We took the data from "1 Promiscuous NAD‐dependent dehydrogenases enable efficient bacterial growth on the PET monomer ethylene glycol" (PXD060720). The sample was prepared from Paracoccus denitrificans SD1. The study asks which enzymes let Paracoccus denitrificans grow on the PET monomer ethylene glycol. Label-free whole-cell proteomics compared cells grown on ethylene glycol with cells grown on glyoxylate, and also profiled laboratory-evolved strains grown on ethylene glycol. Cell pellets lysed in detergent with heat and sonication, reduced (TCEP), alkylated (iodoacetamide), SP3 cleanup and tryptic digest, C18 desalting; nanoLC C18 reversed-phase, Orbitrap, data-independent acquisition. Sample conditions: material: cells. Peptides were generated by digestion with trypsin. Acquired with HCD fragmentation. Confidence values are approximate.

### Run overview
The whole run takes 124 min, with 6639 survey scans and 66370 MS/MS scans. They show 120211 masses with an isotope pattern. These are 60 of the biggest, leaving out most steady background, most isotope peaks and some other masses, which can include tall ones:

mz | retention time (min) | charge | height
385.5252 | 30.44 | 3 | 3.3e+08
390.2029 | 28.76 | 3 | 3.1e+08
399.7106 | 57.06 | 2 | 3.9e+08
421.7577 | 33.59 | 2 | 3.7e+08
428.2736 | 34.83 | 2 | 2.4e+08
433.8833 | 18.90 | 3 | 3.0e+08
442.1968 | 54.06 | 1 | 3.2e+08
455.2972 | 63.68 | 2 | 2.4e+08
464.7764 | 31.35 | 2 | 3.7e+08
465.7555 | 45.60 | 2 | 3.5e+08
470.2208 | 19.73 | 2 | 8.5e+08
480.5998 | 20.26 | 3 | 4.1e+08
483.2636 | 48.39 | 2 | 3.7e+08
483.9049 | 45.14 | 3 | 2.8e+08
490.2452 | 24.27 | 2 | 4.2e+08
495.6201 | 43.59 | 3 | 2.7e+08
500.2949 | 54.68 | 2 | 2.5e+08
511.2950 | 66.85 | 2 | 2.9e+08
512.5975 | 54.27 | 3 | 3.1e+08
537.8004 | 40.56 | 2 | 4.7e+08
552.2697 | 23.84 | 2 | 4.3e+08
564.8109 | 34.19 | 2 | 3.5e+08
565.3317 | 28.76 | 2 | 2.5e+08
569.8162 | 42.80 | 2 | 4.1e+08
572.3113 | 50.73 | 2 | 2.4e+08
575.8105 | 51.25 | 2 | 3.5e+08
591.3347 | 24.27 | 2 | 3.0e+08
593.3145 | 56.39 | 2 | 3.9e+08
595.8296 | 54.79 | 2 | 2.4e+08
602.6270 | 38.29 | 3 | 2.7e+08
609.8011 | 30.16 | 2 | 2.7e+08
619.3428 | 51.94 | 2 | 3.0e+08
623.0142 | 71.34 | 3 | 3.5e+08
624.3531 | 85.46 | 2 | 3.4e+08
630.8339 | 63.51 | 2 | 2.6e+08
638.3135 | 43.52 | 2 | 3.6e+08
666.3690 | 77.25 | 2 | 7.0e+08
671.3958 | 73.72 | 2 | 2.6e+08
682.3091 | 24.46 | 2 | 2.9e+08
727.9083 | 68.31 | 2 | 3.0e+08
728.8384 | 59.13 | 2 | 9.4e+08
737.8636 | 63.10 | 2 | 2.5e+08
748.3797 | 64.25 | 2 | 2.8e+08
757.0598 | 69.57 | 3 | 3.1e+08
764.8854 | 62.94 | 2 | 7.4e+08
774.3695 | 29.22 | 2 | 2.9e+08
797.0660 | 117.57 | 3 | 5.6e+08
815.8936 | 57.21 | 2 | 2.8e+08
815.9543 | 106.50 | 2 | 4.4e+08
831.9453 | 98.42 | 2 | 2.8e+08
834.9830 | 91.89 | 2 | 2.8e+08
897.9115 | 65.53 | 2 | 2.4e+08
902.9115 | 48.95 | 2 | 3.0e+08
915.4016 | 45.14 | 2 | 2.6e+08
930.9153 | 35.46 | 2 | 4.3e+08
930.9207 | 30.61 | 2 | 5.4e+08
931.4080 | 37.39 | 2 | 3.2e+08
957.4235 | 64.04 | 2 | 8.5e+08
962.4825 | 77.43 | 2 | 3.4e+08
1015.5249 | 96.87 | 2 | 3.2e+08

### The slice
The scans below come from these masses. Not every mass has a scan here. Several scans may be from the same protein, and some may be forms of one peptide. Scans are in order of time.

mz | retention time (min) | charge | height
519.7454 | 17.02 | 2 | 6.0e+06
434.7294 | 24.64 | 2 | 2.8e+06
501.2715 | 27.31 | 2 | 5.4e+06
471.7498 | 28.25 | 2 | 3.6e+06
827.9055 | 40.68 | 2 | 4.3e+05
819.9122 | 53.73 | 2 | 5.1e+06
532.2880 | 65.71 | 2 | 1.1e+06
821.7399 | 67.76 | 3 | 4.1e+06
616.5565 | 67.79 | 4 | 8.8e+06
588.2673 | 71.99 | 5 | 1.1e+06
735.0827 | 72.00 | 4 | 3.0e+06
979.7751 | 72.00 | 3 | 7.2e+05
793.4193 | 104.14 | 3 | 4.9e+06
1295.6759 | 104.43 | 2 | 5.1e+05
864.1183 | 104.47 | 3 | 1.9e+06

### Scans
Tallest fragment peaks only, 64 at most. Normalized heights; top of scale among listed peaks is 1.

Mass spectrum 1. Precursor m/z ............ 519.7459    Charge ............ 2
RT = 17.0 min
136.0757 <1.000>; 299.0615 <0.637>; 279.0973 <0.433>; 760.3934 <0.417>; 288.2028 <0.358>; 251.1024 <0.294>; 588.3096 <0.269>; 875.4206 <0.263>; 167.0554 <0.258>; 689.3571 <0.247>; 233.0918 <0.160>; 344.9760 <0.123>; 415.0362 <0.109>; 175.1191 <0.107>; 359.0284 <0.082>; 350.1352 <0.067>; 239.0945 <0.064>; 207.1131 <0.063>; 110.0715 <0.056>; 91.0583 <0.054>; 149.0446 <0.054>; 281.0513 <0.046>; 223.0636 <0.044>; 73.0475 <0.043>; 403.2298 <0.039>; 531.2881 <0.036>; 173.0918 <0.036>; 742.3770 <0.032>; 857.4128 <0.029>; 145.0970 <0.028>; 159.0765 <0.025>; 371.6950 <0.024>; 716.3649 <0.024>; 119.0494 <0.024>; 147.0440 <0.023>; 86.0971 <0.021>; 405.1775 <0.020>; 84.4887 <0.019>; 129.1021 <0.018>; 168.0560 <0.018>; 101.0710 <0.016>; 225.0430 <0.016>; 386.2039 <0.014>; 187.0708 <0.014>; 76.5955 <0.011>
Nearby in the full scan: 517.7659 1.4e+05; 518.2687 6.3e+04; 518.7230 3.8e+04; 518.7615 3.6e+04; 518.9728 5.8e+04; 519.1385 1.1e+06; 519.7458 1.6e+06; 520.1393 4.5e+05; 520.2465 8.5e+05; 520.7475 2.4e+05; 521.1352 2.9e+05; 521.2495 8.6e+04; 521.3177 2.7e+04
Candidate: YDATGQDLR
Certainty: very strong, 99%
From: UDP-N-acetylmuramoyl-L-alanyl-D-glutamate--2,6-diaminopimelate ligase (murE, A1AZK4)
Peak annotations: imm. L/I at 86.0971 | imm. Q at 101.0710 | imm. Y at 136.0757 | int AT-CO at 145.0970 | int TG at 159.0765 | int AT at 173.0918 | y1 at 175.1191 | int DA at 187.0708 | a2 at 251.1024 | b2 at 279.0973 | y2 at 288.2028 | b3 at 350.1352 | y7-H2O++ at 371.6950 | y3-NH3 at 386.2039 | y3 at 403.2298 | y4 at 531.2881 | y5 at 588.3096 | y6 at 689.3571 | y7-H2O at 742.3770 | y7 at 760.3934 | y8-H2O at 857.4128 | y8 at 875.4206

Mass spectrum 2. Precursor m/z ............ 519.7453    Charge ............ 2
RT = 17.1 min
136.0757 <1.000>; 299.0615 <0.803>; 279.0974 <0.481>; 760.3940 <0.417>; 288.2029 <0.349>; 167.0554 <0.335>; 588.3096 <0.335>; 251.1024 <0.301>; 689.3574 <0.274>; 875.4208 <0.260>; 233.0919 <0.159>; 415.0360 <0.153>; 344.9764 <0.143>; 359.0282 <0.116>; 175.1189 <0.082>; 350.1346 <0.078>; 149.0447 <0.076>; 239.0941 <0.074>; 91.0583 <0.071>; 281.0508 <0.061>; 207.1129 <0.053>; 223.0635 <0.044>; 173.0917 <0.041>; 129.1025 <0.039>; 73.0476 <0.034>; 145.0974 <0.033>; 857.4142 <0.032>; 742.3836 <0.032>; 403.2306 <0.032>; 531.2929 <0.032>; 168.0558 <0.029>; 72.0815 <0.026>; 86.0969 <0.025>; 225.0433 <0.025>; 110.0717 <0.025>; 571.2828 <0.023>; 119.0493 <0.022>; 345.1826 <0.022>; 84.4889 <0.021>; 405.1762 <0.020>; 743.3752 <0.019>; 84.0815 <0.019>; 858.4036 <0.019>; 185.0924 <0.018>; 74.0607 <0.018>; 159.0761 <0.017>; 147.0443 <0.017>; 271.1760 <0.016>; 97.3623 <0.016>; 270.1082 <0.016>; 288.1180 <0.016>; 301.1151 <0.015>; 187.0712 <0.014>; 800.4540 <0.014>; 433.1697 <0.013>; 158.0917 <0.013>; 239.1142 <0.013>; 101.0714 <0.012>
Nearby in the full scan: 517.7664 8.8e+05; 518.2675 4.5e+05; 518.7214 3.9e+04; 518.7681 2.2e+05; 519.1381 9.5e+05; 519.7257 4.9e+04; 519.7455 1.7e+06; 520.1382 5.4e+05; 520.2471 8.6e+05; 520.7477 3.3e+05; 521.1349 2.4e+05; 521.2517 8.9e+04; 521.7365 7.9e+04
Same precursor as scan 1 and at about the same time. Shared peaks include scan 1's y1, y2, y3, y4, y5, y6, y7 and y8.
Candidate: YDATGQDLR
Certainty: very strong, 99%
From: UDP-N-acetylmuramoyl-L-alanyl-D-glutamate--2,6-diaminopimelate ligase (murE, A1AZK4)
Peak annotations: imm. T at 74.0607 | imm. L/I at 86.0969 | imm. Q at 101.0714 | imm. Y at 136.0757 | int AT-CO at 145.0974 | y1-NH3 at 158.0917 | int TG at 159.0761 | int AT at 173.0917 | y1 at 175.1189 | int DA at 187.0712 | a2 at 251.1024 | int DAT-H2O at 270.1082 | y2-NH3 at 271.1760 | b2 at 279.0974 | int DAT at 288.1180 | y2 at 288.2029 | int GQD at 301.1151 | y6++ at 345.1826 | b3 at 350.1346 | y3 at 403.2306 | b4-H2O at 433.1697 | y4 at 531.2929 | y5-NH3 at 571.2828 | y5 at 588.3096 | y6 at 689.3574 | y7-H2O at 742.3836 | y7-NH3 at 743.3752 | y7 at 760.3940 | y8-H2O at 857.4142 | y8 at 875.4208

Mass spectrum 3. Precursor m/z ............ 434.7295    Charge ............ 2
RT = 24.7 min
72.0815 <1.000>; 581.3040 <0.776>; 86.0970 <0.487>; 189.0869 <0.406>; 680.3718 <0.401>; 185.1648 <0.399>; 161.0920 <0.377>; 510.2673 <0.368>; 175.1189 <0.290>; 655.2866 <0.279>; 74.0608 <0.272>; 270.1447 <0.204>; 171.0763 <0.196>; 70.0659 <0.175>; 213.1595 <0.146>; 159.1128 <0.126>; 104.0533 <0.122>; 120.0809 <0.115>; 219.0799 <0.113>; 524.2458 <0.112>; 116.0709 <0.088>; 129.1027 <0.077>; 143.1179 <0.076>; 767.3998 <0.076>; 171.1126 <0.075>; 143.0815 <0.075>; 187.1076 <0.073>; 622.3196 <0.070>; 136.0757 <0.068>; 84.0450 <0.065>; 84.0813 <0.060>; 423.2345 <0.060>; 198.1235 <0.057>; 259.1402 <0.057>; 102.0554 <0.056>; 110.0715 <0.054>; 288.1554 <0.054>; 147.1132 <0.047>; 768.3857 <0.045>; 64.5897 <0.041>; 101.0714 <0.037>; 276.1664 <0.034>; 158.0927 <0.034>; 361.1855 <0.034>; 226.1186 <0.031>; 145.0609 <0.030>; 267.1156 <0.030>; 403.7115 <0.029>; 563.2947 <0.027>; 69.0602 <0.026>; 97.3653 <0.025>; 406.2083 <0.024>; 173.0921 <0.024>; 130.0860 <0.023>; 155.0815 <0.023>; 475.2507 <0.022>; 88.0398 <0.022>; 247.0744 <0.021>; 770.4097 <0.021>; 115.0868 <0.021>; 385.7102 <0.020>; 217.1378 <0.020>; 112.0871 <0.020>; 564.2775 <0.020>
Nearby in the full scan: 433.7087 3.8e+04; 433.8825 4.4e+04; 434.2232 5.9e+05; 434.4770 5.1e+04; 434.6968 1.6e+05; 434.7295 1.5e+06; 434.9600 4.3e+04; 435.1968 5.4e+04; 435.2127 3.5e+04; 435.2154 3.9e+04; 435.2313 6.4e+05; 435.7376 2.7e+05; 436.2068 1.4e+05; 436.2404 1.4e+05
Candidate: TSVASFTR
Certainty: very strong, 99%
From: UDP-N-acetylmuramoyl-L-alanyl-D-glutamate--2,6-diaminopimelate ligase (murE, A1AZK4)
Peak annotations: imm. V at 72.0815 | a1 at 74.0608 | imm. R-NH3 at 112.0871 | imm. F at 120.0809 | int VA-CO at 143.1179 | y1-NH3 at 158.0927 | int SV-CO at 159.1128 | a2 at 161.0920 | b2-H2O at 171.0763 | int VA at 171.1126 | y1 at 175.1189 | int SV at 187.1076 | b2 at 189.0869 | y2-NH3 at 259.1402 | b3-H2O at 270.1447 | y2 at 276.1664 | b3 at 288.1554 | y3-NH3 at 406.2083 | y3 at 423.2345 | y4 at 510.2673 | y5-H2O at 563.2947 | y5-NH3 at 564.2775 | y5 at 581.3040 | y6 at 680.3718 | y7 at 767.3998

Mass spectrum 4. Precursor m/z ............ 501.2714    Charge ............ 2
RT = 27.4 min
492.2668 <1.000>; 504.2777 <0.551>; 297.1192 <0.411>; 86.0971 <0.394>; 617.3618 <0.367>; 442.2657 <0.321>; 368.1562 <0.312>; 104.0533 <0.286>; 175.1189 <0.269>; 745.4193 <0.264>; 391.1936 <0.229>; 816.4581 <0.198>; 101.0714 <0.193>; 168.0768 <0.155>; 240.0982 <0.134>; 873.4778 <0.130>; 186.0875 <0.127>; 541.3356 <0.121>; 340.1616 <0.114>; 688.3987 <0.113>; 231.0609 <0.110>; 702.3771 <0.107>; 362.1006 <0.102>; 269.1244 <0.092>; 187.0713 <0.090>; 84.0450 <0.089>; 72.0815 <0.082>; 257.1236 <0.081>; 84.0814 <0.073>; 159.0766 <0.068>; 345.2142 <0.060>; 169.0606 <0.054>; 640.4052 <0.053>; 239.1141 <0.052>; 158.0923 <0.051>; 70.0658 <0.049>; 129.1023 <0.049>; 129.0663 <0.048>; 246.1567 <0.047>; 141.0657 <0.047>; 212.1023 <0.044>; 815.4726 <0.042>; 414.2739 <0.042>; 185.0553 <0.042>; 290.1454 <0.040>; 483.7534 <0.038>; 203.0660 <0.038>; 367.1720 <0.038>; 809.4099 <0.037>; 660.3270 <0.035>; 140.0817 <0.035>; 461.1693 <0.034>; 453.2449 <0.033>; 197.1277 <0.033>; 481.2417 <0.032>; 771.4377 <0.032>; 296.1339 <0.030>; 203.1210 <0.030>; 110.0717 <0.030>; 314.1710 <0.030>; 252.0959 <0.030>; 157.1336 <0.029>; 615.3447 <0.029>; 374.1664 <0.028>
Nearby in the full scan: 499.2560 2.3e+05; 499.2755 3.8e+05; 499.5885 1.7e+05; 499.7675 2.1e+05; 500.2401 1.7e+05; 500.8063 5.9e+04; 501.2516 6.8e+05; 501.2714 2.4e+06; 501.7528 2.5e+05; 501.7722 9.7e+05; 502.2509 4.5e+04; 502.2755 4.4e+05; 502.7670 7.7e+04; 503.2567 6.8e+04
Candidate: QGAGAILTDR
Certainty: very strong, 99%
From: UDP-N-acetylmuramoyl-L-alanyl-D-glutamate--2,6-diaminopimelate ligase (murE, A1AZK4)
Peak annotations: imm. Q-NH3 at 84.0450 | imm. L/I at 86.0971 | a1 at 101.0714 | int GA at 129.0663 | a2 at 158.0923 | b2-H2O at 168.0768 | b2-NH3 at 169.0606 | y1 at 175.1189 | b2 at 186.0875 | b3-H2O at 239.1141 | b3-NH3 at 240.0982 | b3 at 257.1236 | y2 at 290.1454 | b4-H2O at 296.1339 | b4-NH3 at 297.1192 | b5-H2O at 367.1720 | b5-NH3 at 368.1562 | y3-NH3 at 374.1664 | y3 at 391.1936 | b6-NH3 at 481.2417 | precursor-H2O++ at 492.2668 | y4 at 504.2777 | y5 at 617.3618 | y6 at 688.3987 | y7 at 745.4193 | b9-H2O at 809.4099 | y8 at 816.4581 | y9 at 873.4778
Further peaks fit a co-eluting peptide: DDMVVPPTK (2+, m/z 501.25): b2 at 231.0609 | y3 at 345.2142 | b3 at 362.1006 | y4 at 442.2657 | b4 at 461.1693 | y5 at 541.3356 | y6 at 640.4052 | y7 at 771.4377

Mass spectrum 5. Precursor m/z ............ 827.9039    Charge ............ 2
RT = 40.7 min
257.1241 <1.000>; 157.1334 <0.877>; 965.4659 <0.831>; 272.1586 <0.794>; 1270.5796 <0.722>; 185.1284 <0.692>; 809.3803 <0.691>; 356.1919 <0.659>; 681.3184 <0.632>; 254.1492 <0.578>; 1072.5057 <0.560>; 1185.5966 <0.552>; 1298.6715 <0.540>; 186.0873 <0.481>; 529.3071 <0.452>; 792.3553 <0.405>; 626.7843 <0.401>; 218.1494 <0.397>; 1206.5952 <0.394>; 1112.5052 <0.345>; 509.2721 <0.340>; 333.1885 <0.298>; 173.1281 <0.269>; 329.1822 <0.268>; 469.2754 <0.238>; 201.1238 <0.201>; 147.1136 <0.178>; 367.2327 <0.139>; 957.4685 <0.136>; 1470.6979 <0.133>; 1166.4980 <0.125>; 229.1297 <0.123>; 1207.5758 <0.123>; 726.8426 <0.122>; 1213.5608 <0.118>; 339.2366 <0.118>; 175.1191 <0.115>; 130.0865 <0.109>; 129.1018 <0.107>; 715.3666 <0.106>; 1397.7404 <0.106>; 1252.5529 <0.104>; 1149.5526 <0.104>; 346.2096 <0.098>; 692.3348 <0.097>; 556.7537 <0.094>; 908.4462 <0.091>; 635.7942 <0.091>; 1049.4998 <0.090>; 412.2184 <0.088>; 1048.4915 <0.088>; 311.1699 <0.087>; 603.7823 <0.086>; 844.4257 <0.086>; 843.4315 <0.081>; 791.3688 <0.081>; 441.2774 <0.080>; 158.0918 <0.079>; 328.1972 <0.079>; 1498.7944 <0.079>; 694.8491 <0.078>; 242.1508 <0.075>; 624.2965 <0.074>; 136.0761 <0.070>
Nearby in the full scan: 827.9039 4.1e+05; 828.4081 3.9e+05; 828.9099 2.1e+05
Candidate: AISLGTM[+15.9949]GVQGDYQAK
Certainty: strong, 90%
From: UDP-N-acetylmuramoyl-L-alanyl-D-glutamate--2,6-diaminopimelate ligase (murE, A1AZK4)
Peak annotations: y1-H2O at 129.1018 | y1-NH3 at 130.0865 | imm. Y at 136.0761 | y1 at 147.1136 | a2 at 157.1334 | int QG-CO at 158.0918 | b2 at 185.1284 | int QG at 186.0873 | y2-NH3 at 201.1238 | y2 at 218.1494 | b3-H2O at 254.1492 | b3 at 272.1586 | y3-H2O at 328.1972 | y3-NH3 at 329.1822 | y3 at 346.2096 | b4-H2O at 367.2327 | y4 at 509.2721 | y10++ at 556.7537 | y5 at 624.2965 | y12-H2O++ at 626.7843 | y12++ at 635.7942 | y6 at 681.3184 | y13++ at 692.3348 | y14-H2O++ at 726.8426 | y7-H2O at 791.3688 | y7-NH3 at 792.3553 | y7 at 809.3803 | y8 at 908.4462 | b10-NH3 at 957.4685 | y9 at 965.4659 | y10 at 1112.5052 | y11-CH4SO at 1149.5526 | y11 at 1213.5608 | y12-H2O at 1252.5529 | y12 at 1270.5796 | y14 at 1470.6979

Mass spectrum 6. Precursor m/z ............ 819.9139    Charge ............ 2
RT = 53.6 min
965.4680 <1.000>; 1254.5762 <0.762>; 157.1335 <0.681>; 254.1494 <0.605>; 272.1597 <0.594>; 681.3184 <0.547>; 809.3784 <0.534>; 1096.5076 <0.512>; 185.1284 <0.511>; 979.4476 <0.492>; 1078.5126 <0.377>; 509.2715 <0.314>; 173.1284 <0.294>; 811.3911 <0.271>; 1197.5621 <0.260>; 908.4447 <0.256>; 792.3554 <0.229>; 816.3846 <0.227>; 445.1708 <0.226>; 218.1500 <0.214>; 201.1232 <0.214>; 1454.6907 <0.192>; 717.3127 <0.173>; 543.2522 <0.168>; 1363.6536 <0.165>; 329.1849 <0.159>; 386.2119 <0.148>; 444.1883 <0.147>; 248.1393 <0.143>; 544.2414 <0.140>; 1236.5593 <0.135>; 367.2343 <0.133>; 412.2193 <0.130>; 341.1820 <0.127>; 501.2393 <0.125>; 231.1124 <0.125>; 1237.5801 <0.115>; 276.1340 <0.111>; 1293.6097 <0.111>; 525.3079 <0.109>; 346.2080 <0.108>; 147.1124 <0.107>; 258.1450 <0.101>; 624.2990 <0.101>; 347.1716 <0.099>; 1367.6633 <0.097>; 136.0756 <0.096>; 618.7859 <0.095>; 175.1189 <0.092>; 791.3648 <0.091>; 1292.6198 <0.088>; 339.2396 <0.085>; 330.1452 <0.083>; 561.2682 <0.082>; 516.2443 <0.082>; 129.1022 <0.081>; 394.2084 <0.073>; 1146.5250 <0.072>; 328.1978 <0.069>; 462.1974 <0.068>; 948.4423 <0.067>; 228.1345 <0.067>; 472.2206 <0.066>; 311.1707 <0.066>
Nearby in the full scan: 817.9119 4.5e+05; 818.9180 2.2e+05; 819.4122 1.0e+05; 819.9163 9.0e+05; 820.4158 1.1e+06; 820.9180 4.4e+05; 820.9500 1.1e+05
Relative to scan 5, this peptide measures about 15.98 Da lighter. The peaks in common include that scan's y2, y3, y4, y5, y6, y7, y8 and y9. Moved by the same mass: that scan's y10 to 1096.5076, y11 to 1197.5621, y12 to 1254.5762, y14 to 1454.6907.
Candidate: AISLGTMGVQGDYQAK
Certainty: very strong, 99%
From: UDP-N-acetylmuramoyl-L-alanyl-D-glutamate--2,6-diaminopimelate ligase (murE, A1AZK4)
Peak annotations: y1-H2O at 129.1022 | imm. Y at 136.0756 | y1 at 147.1124 | a2 at 157.1335 | b2 at 185.1284 | y2-NH3 at 201.1232 | y2 at 218.1500 | int VQ at 228.1345 | b3-H2O at 254.1494 | int SLG at 258.1450 | b3 at 272.1597 | y3-H2O at 328.1978 | y3-NH3 at 329.1849 | y3 at 346.2080 | b4-H2O at 367.2343 | y4 at 509.2715 | b6-H2O at 525.3079 | y12-H2O++ at 618.7859 | y5 at 624.2990 | y6 at 681.3184 | y7-H2O at 791.3648 | y7-NH3 at 792.3554 | y7 at 809.3784 | precursor-NH3++ at 811.3911 | y8 at 908.4447 | y9-NH3 at 948.4423 | y9 at 965.4680 | y10 at 1096.5076 | y11 at 1197.5621 | y12-H2O at 1236.5593 | y12 at 1254.5762 | b13 at 1293.6097 | y13 at 1367.6633 | y14 at 1454.6907
Further peaks fit a co-eluting peptide: QFADVVYVTDDNPR (2+, m/z 819.89): y1 at 175.1189 | b2 at 276.1340 | b3 at 347.1716 | y3 at 386.2119 | b4 at 462.1974 | y4 at 501.2393 | b5 at 561.2682 | y6 at 717.3127 | y7 at 816.3846 | y8 at 979.4476 | y9 at 1078.5126 | y12 at 1363.6536

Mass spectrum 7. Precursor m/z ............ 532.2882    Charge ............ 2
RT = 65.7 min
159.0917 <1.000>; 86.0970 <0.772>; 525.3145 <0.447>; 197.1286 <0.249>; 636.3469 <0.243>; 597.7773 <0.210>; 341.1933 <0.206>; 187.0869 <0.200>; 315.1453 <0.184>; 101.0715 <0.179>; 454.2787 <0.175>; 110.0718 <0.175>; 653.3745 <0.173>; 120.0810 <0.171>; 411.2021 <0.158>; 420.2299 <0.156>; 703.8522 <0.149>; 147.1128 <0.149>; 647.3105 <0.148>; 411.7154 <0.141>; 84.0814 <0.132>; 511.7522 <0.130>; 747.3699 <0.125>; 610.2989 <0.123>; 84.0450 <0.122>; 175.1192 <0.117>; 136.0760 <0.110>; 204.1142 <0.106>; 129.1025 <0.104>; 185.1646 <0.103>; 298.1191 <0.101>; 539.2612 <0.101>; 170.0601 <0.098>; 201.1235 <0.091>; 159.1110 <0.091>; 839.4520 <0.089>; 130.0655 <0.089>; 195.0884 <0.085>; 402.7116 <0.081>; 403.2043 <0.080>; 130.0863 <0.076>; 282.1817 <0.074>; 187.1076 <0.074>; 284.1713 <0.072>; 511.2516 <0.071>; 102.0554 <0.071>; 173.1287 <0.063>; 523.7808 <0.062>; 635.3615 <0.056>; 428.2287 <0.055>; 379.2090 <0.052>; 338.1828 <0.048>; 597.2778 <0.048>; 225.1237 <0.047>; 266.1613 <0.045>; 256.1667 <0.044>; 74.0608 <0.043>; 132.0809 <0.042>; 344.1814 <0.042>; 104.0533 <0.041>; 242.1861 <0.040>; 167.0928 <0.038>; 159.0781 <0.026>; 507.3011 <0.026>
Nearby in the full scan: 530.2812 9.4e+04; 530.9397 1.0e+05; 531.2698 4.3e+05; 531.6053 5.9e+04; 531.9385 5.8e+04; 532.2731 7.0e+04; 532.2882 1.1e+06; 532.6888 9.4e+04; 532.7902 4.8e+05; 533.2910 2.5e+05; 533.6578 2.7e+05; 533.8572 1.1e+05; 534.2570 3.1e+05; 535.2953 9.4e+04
Candidate: [-17.0265]-QIWQALGHK
Certainty: very strong, 99%
From: UDP-N-acetylmuramoyl-L-alanyl-D-glutamate--2,6-diaminopimelate ligase (murE, A1AZK4)
Peak annotations: a1 at 84.0450 | imm. K-NH3 at 84.0814 | imm. L/I at 86.0970 | imm. Q at 101.0715 | imm. H at 110.0718 | y1-H2O at 129.1025 | y1-NH3 at 130.0863 | y1 at 147.1128 | imm. W at 159.0917 | int GH-CO at 167.0928 | int GH at 195.0884 | a2 at 197.1286 | b2 at 225.1237 | y2-H2O at 266.1613 | y2 at 284.1713 | int WQ at 315.1453 | y3 at 341.1933 | int ALGH at 379.2090 | b3 at 411.2021 | y7-NH3++ at 411.7154 | y7++ at 420.2299 | int IWQ at 428.2287 | y4 at 454.2787 | y5 at 525.3145 | b4 at 539.2612 | b5 at 610.2989 | y6-NH3 at 636.3469 | y6 at 653.3745 | y7 at 839.4520

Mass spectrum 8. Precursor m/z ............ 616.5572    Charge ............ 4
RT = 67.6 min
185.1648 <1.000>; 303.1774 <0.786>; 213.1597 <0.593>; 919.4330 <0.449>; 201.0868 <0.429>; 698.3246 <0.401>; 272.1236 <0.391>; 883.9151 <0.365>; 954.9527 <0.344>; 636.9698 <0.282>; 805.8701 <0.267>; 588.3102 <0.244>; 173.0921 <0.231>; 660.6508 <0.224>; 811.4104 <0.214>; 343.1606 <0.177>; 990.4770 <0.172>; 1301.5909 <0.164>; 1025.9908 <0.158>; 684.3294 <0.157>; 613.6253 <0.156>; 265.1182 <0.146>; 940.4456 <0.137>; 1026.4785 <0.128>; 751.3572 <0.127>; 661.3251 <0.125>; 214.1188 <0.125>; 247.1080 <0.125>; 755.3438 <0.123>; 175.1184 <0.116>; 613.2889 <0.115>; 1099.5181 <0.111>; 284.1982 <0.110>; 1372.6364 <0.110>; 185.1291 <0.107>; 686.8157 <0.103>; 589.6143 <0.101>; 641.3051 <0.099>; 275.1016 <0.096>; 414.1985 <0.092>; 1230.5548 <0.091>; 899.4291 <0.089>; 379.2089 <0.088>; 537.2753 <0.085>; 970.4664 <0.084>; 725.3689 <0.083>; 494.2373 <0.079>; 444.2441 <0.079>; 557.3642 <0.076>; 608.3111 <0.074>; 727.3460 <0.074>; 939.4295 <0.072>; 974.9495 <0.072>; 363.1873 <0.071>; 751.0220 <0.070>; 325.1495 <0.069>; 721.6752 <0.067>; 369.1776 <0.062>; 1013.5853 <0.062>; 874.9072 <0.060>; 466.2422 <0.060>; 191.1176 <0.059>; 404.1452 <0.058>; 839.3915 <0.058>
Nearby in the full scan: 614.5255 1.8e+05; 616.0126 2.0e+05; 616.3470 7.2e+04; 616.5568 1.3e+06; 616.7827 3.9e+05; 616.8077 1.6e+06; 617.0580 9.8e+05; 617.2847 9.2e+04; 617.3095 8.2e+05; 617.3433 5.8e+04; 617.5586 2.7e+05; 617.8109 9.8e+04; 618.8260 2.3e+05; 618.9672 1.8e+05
Candidate: VLAEAAAAGVTHAAMEASSHGLDQR
Certainty: very strong, 99%
From: UDP-N-acetylmuramoyl-L-alanyl-D-glutamate--2,6-diaminopimelate ligase (murE, A1AZK4)
Peak annotations: int AE-CO at 173.0921 | y1 at 175.1184 | int LA at 185.1291 | a2 at 185.1648 | int AE at 201.0868 | b2 at 213.1597 | int AAA at 214.1188 | int AEA at 272.1236 | b3 at 284.1982 | y2 at 303.1774 | int AEAA at 343.1606 | y6++ at 363.1873 | int GLDQ at 414.1985 | y5 at 588.3102 | y17+++ at 589.6143 | y18+++ at 613.2889 | y18+++ iso1 at 613.6253 | y19+++ at 636.9698 | y20+++ at 660.6508 | y21+++ at 684.3294 | y13++ at 686.8157 | y6 at 725.3689 | y22+++ at 727.3460 | y23+++ at 751.0220 | y23+++ iso1 at 751.3572 | y14++ at 755.3438 | y15++ at 805.8701 | y17-H2O++ at 874.9072 | y17++ at 883.9151 | y8 at 899.4291 | y18++ at 919.4330 | y19++ at 954.9527 | y9 at 970.4664 | y20++ at 990.4770 | y21++ at 1025.9908 | y10 at 1099.5181 | y11 at 1230.5548 | y12 at 1301.5909 | y13 at 1372.6364
Further peaks fit a co-eluting peptide: EYELGFDGFR (2+, m/z 616.78): y3 at 379.2089 | y4 at 494.2373 | y5 at 641.3051 | y6 at 698.3246 | y7 at 811.4104 | y8 at 940.4456

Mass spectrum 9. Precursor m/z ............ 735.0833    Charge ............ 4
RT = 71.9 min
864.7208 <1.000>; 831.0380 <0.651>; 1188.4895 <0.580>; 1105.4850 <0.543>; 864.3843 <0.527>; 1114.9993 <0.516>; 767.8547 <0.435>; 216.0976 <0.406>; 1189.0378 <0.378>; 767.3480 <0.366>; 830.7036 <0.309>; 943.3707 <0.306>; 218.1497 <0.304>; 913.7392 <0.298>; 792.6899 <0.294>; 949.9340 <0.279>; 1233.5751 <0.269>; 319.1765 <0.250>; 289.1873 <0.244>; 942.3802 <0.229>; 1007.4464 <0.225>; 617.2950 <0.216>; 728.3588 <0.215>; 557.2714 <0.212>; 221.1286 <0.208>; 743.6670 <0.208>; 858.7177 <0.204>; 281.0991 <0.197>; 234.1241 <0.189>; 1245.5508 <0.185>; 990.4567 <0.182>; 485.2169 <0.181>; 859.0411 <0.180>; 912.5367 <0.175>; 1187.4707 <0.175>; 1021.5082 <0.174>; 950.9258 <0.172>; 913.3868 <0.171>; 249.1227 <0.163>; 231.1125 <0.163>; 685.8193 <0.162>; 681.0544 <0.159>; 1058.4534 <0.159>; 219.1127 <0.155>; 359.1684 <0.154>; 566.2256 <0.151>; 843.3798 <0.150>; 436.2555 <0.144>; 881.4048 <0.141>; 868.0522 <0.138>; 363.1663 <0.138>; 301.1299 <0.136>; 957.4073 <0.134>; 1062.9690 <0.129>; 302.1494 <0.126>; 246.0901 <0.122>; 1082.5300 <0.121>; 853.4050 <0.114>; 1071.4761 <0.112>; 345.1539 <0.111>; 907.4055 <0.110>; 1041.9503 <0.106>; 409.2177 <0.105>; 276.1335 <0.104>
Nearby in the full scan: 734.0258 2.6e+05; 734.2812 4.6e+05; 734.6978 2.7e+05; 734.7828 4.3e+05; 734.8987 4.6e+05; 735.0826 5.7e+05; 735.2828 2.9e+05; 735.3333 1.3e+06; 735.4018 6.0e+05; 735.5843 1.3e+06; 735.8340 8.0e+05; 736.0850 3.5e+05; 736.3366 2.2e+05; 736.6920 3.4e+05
Candidate: AGAFTNFSQDHLDYHKDFDEYFAAK
Certainty: very strong, 99%
From: UDP-N-acetylmuramoyl-L-alanyl-D-glutamate--2,6-diaminopimelate ligase (murE, A1AZK4)
Peak annotations: y2 at 218.1497 | int GAF at 276.1335 | y3 at 289.1873 | int FTN-H2O at 345.1539 | int FTN at 363.1663 | y4 at 436.2555 | y10++ at 617.2950 | y11++ at 685.8193 | y6 at 728.3588 | y18+++ at 743.6670 | y12++ at 767.3480 | y12++ iso1 at 767.8547 | y19+++ at 792.6899 | y20+++ at 830.7036 | y20+++ iso1 at 831.0380 | y7 at 843.3798 | y21+++ at 864.3843 | y21+++ iso1 at 864.7208 | y14++ at 881.4048 | b23+++ at 907.4055 | y15++ at 949.9340 | y8 at 990.4567 | y16++ at 1007.4464 | y17-NH3++ at 1062.9690 | y17++ at 1071.4761 | y9 at 1105.4850 | y18++ at 1114.9993 | y10 at 1233.5751 | y20++ at 1245.5508

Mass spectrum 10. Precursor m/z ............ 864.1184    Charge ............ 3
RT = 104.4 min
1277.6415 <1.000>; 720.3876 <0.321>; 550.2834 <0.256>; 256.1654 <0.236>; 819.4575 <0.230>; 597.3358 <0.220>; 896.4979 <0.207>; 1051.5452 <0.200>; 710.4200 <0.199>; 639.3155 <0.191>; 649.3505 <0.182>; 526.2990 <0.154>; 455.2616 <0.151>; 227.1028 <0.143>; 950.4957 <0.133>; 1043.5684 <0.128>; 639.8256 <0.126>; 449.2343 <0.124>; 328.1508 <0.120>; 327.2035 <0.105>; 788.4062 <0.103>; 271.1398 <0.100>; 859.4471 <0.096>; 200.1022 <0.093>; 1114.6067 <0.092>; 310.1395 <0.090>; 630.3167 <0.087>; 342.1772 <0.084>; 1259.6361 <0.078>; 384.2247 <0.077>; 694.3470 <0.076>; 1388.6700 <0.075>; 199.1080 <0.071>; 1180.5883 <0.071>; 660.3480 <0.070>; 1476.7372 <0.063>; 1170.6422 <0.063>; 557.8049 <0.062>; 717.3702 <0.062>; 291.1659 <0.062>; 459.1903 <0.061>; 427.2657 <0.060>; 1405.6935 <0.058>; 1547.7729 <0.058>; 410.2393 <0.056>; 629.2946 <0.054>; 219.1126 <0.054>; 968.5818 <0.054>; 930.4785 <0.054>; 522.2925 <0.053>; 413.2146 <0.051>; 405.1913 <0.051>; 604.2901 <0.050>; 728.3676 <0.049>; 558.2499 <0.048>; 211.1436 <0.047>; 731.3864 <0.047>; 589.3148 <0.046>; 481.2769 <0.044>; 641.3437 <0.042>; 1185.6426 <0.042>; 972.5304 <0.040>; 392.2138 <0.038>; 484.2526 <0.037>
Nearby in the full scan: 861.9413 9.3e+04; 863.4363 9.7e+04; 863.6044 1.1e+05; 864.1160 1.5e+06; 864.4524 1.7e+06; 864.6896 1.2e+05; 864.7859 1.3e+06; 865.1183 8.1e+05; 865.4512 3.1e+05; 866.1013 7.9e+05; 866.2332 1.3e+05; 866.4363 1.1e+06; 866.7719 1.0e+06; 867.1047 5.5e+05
Candidate: AALAGAAALWFAAQPETMVAVTGTSGK
Certainty: very strong, 99%
From: UDP-N-acetylmuramoyl-L-alanyl-D-glutamate--2,6-diaminopimelate ligase (murE, A1AZK4)
Peak annotations: int PE-CO at 199.1080 | int AQ at 200.1022 | int FA at 219.1126 | int PE at 227.1028 | b3 at 256.1654 | int AAQ at 271.1398 | y3 at 291.1659 | int PET-H2O at 310.1395 | b4 at 327.2035 | int PET at 328.1508 | b5 at 384.2247 | y4 at 392.2138 | int WFA at 405.1913 | a6 at 427.2657 | y5 at 449.2343 | b6 at 455.2616 | int PETM at 459.1903 | b7 at 526.2990 | y6 at 550.2834 | b8 at 597.3358 | int PETMVA at 629.2946 | y13-H2O++ at 630.3167 | y7 at 649.3505 | y14-H2O++ at 694.3470 | b9 at 710.4200 | y8 at 720.3876 | y9 at 819.4575 | b10 at 896.4979 | y10 at 950.4957 | b11 at 1043.5684 | y11 at 1051.5452 | b12 at 1114.6067 | y12 at 1180.5883 | b13 at 1185.6426 | y13-H2O at 1259.6361 | y13 at 1277.6415 | y14-NH3 at 1388.6700 | y14 at 1405.6935 | y15 at 1476.7372 | y16 at 1547.7729

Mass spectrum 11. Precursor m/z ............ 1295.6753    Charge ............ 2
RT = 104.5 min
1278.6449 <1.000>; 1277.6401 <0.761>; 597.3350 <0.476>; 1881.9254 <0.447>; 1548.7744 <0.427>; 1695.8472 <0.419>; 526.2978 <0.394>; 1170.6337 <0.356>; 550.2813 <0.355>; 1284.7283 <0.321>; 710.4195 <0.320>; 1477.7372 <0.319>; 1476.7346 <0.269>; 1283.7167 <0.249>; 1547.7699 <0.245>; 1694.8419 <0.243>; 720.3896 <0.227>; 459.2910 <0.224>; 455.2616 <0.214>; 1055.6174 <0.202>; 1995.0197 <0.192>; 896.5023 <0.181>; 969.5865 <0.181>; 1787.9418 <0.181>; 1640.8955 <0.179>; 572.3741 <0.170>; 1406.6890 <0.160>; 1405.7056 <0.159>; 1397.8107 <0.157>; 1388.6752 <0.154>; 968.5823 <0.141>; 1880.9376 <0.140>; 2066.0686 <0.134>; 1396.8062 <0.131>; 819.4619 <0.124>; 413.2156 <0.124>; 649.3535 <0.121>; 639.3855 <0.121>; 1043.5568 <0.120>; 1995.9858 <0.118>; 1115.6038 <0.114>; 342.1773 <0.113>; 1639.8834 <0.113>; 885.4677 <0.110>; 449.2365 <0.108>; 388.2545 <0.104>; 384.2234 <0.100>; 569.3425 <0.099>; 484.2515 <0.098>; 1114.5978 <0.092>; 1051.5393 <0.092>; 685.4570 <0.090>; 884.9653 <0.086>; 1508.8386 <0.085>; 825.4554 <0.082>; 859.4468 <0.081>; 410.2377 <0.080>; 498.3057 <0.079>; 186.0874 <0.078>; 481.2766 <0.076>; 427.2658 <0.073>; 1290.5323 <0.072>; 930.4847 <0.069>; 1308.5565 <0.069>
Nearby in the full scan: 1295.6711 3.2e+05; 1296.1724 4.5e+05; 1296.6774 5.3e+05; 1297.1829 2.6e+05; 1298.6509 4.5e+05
The same neutral mass as scan 10, at another charge and at about the same time. Shared peaks include that scan's y7, y8, y9, y11, y13, y14, y15 and y16.
Candidate: AALAGAAALWFAAQPETMVAVTGTSGK
Certainty: very strong, 99%
From: UDP-N-acetylmuramoyl-L-alanyl-D-glutamate--2,6-diaminopimelate ligase (murE, A1AZK4)
Peak annotations: b5 at 384.2234 | a6 at 427.2658 | y5 at 449.2365 | b6 at 455.2616 | a7 at 498.3057 | b7 at 526.2978 | y6 at 550.2813 | a8 at 569.3425 | b8 at 597.3350 | y7 at 649.3535 | b9 at 710.4195 | y8 at 720.3896 | y9 at 819.4619 | b10 at 896.5023 | b11 at 1043.5568 | y11 at 1051.5393 | b12 at 1114.5978 | b12 iso1 at 1115.6038 | y13 at 1277.6401 | y13 iso1 at 1278.6449 | y14-NH3 at 1388.6752 | y14 at 1405.7056 | y15 at 1476.7346 | y15 iso1 at 1477.7372 | y16 at 1547.7699 | y16 iso1 at 1548.7744 | y17 at 1694.8419 | y17 iso1 at 1695.8472 | y18 at 1880.9376
Further peaks fit a co-eluting peptide: GQSADDTEFDQLIDSPDALLAQIK (2+, m/z 1295.62): b2 at 186.0874 | y3 at 388.2545 | y4 at 459.2910 | y5 at 572.3741 | y6 at 685.4570 | y9 at 968.5823 | y11 at 1170.6337 | y12 at 1283.7167 | y13 at 1396.8062 | y15 at 1639.8834

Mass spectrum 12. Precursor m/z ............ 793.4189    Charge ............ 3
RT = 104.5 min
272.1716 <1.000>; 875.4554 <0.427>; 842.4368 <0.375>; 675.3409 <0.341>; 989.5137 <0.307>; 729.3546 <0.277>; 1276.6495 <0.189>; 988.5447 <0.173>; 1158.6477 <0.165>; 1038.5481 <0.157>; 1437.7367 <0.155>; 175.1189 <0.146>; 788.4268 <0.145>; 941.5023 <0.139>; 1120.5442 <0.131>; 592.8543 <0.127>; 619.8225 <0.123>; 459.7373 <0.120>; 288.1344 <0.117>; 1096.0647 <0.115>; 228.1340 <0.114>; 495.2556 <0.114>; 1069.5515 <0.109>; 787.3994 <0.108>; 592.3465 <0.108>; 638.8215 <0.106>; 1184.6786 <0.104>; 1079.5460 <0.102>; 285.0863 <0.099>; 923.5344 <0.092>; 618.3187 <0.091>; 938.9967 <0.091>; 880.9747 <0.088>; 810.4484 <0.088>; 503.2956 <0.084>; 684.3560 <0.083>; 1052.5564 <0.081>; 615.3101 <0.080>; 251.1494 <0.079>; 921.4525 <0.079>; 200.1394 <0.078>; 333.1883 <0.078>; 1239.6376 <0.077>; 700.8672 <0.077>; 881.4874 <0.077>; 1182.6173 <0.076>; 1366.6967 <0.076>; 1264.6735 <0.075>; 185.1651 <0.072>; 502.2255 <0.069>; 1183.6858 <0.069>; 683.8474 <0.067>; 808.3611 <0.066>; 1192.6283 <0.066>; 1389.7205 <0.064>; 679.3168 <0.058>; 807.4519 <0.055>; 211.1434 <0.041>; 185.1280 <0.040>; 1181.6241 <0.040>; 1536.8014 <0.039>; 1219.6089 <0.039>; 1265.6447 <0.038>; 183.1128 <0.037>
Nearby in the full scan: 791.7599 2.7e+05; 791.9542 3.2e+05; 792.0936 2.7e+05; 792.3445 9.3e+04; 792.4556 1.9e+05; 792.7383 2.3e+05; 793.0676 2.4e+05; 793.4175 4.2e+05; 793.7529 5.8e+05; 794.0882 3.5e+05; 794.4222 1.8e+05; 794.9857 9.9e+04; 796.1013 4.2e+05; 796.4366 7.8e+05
Candidate: ALLFDHILEEGAGAVINIDDPR
Certainty: very strong, 99%
From: UDP-N-acetylmuramoyl-L-alanyl-D-glutamate--2,6-diaminopimelate ligase (murE, A1AZK4)
Peak annotations: y1 at 175.1189 | b2 at 185.1280 | int GAV at 228.1340 | y2 at 272.1716 | y4 at 502.2255 | y5 at 615.3101 | b11++ at 619.8225 | b13++ at 683.8474 | y6 at 729.3546 | b7 at 810.4484 | y7 at 842.4368 | b8 at 923.5344 | y8 at 941.5023 | y10 at 1069.5515 | b10 at 1181.6241 | b13 at 1366.6967 | b14 at 1437.7367 | b15 at 1536.8014

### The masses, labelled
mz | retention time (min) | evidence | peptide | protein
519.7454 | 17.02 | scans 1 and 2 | YDATGQDLR | murE
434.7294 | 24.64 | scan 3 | TSVASFTR | murE
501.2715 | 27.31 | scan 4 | QGAGAILTDR | murE
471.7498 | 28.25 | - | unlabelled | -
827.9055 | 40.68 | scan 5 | AISLGTM[+15.9949]GVQGDYQAK | murE
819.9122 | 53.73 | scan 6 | AISLGTMGVQGDYQAK | murE
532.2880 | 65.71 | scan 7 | [-17.0265]-QIWQALGHK | murE
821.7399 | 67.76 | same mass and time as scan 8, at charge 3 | VLAEAAAAGVTHAAMEASSHGLDQR | murE
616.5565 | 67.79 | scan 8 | VLAEAAAAGVTHAAMEASSHGLDQR | murE
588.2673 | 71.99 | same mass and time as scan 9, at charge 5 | AGAFTNFSQDHLDYHKDFDEYFAAK | murE
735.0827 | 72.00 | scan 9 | AGAFTNFSQDHLDYHKDFDEYFAAK | murE
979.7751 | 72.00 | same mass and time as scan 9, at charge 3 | AGAFTNFSQDHLDYHKDFDEYFAAK | murE
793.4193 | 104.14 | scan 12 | ALLFDHILEEGAGAVINIDDPR | murE
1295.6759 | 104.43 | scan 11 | AALAGAAALWFAAQPETMVAVTGTSGK | murE
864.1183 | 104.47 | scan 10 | AALAGAAALWFAAQPETMVAVTGTSGK | murE

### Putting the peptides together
- Scans 1, 2, 3, 4, 5, 6, 7, 8, 9, 10, 11 and 12: 9 peptides of UDP-N-acetylmuramoyl-L-alanyl-D-glutamate--2,6-diaminopimelate ligase (murE, A1AZK4). These scans cover residues 54-63, 88-147, 161-185, 194-240 and 273-281 of its 489 residues.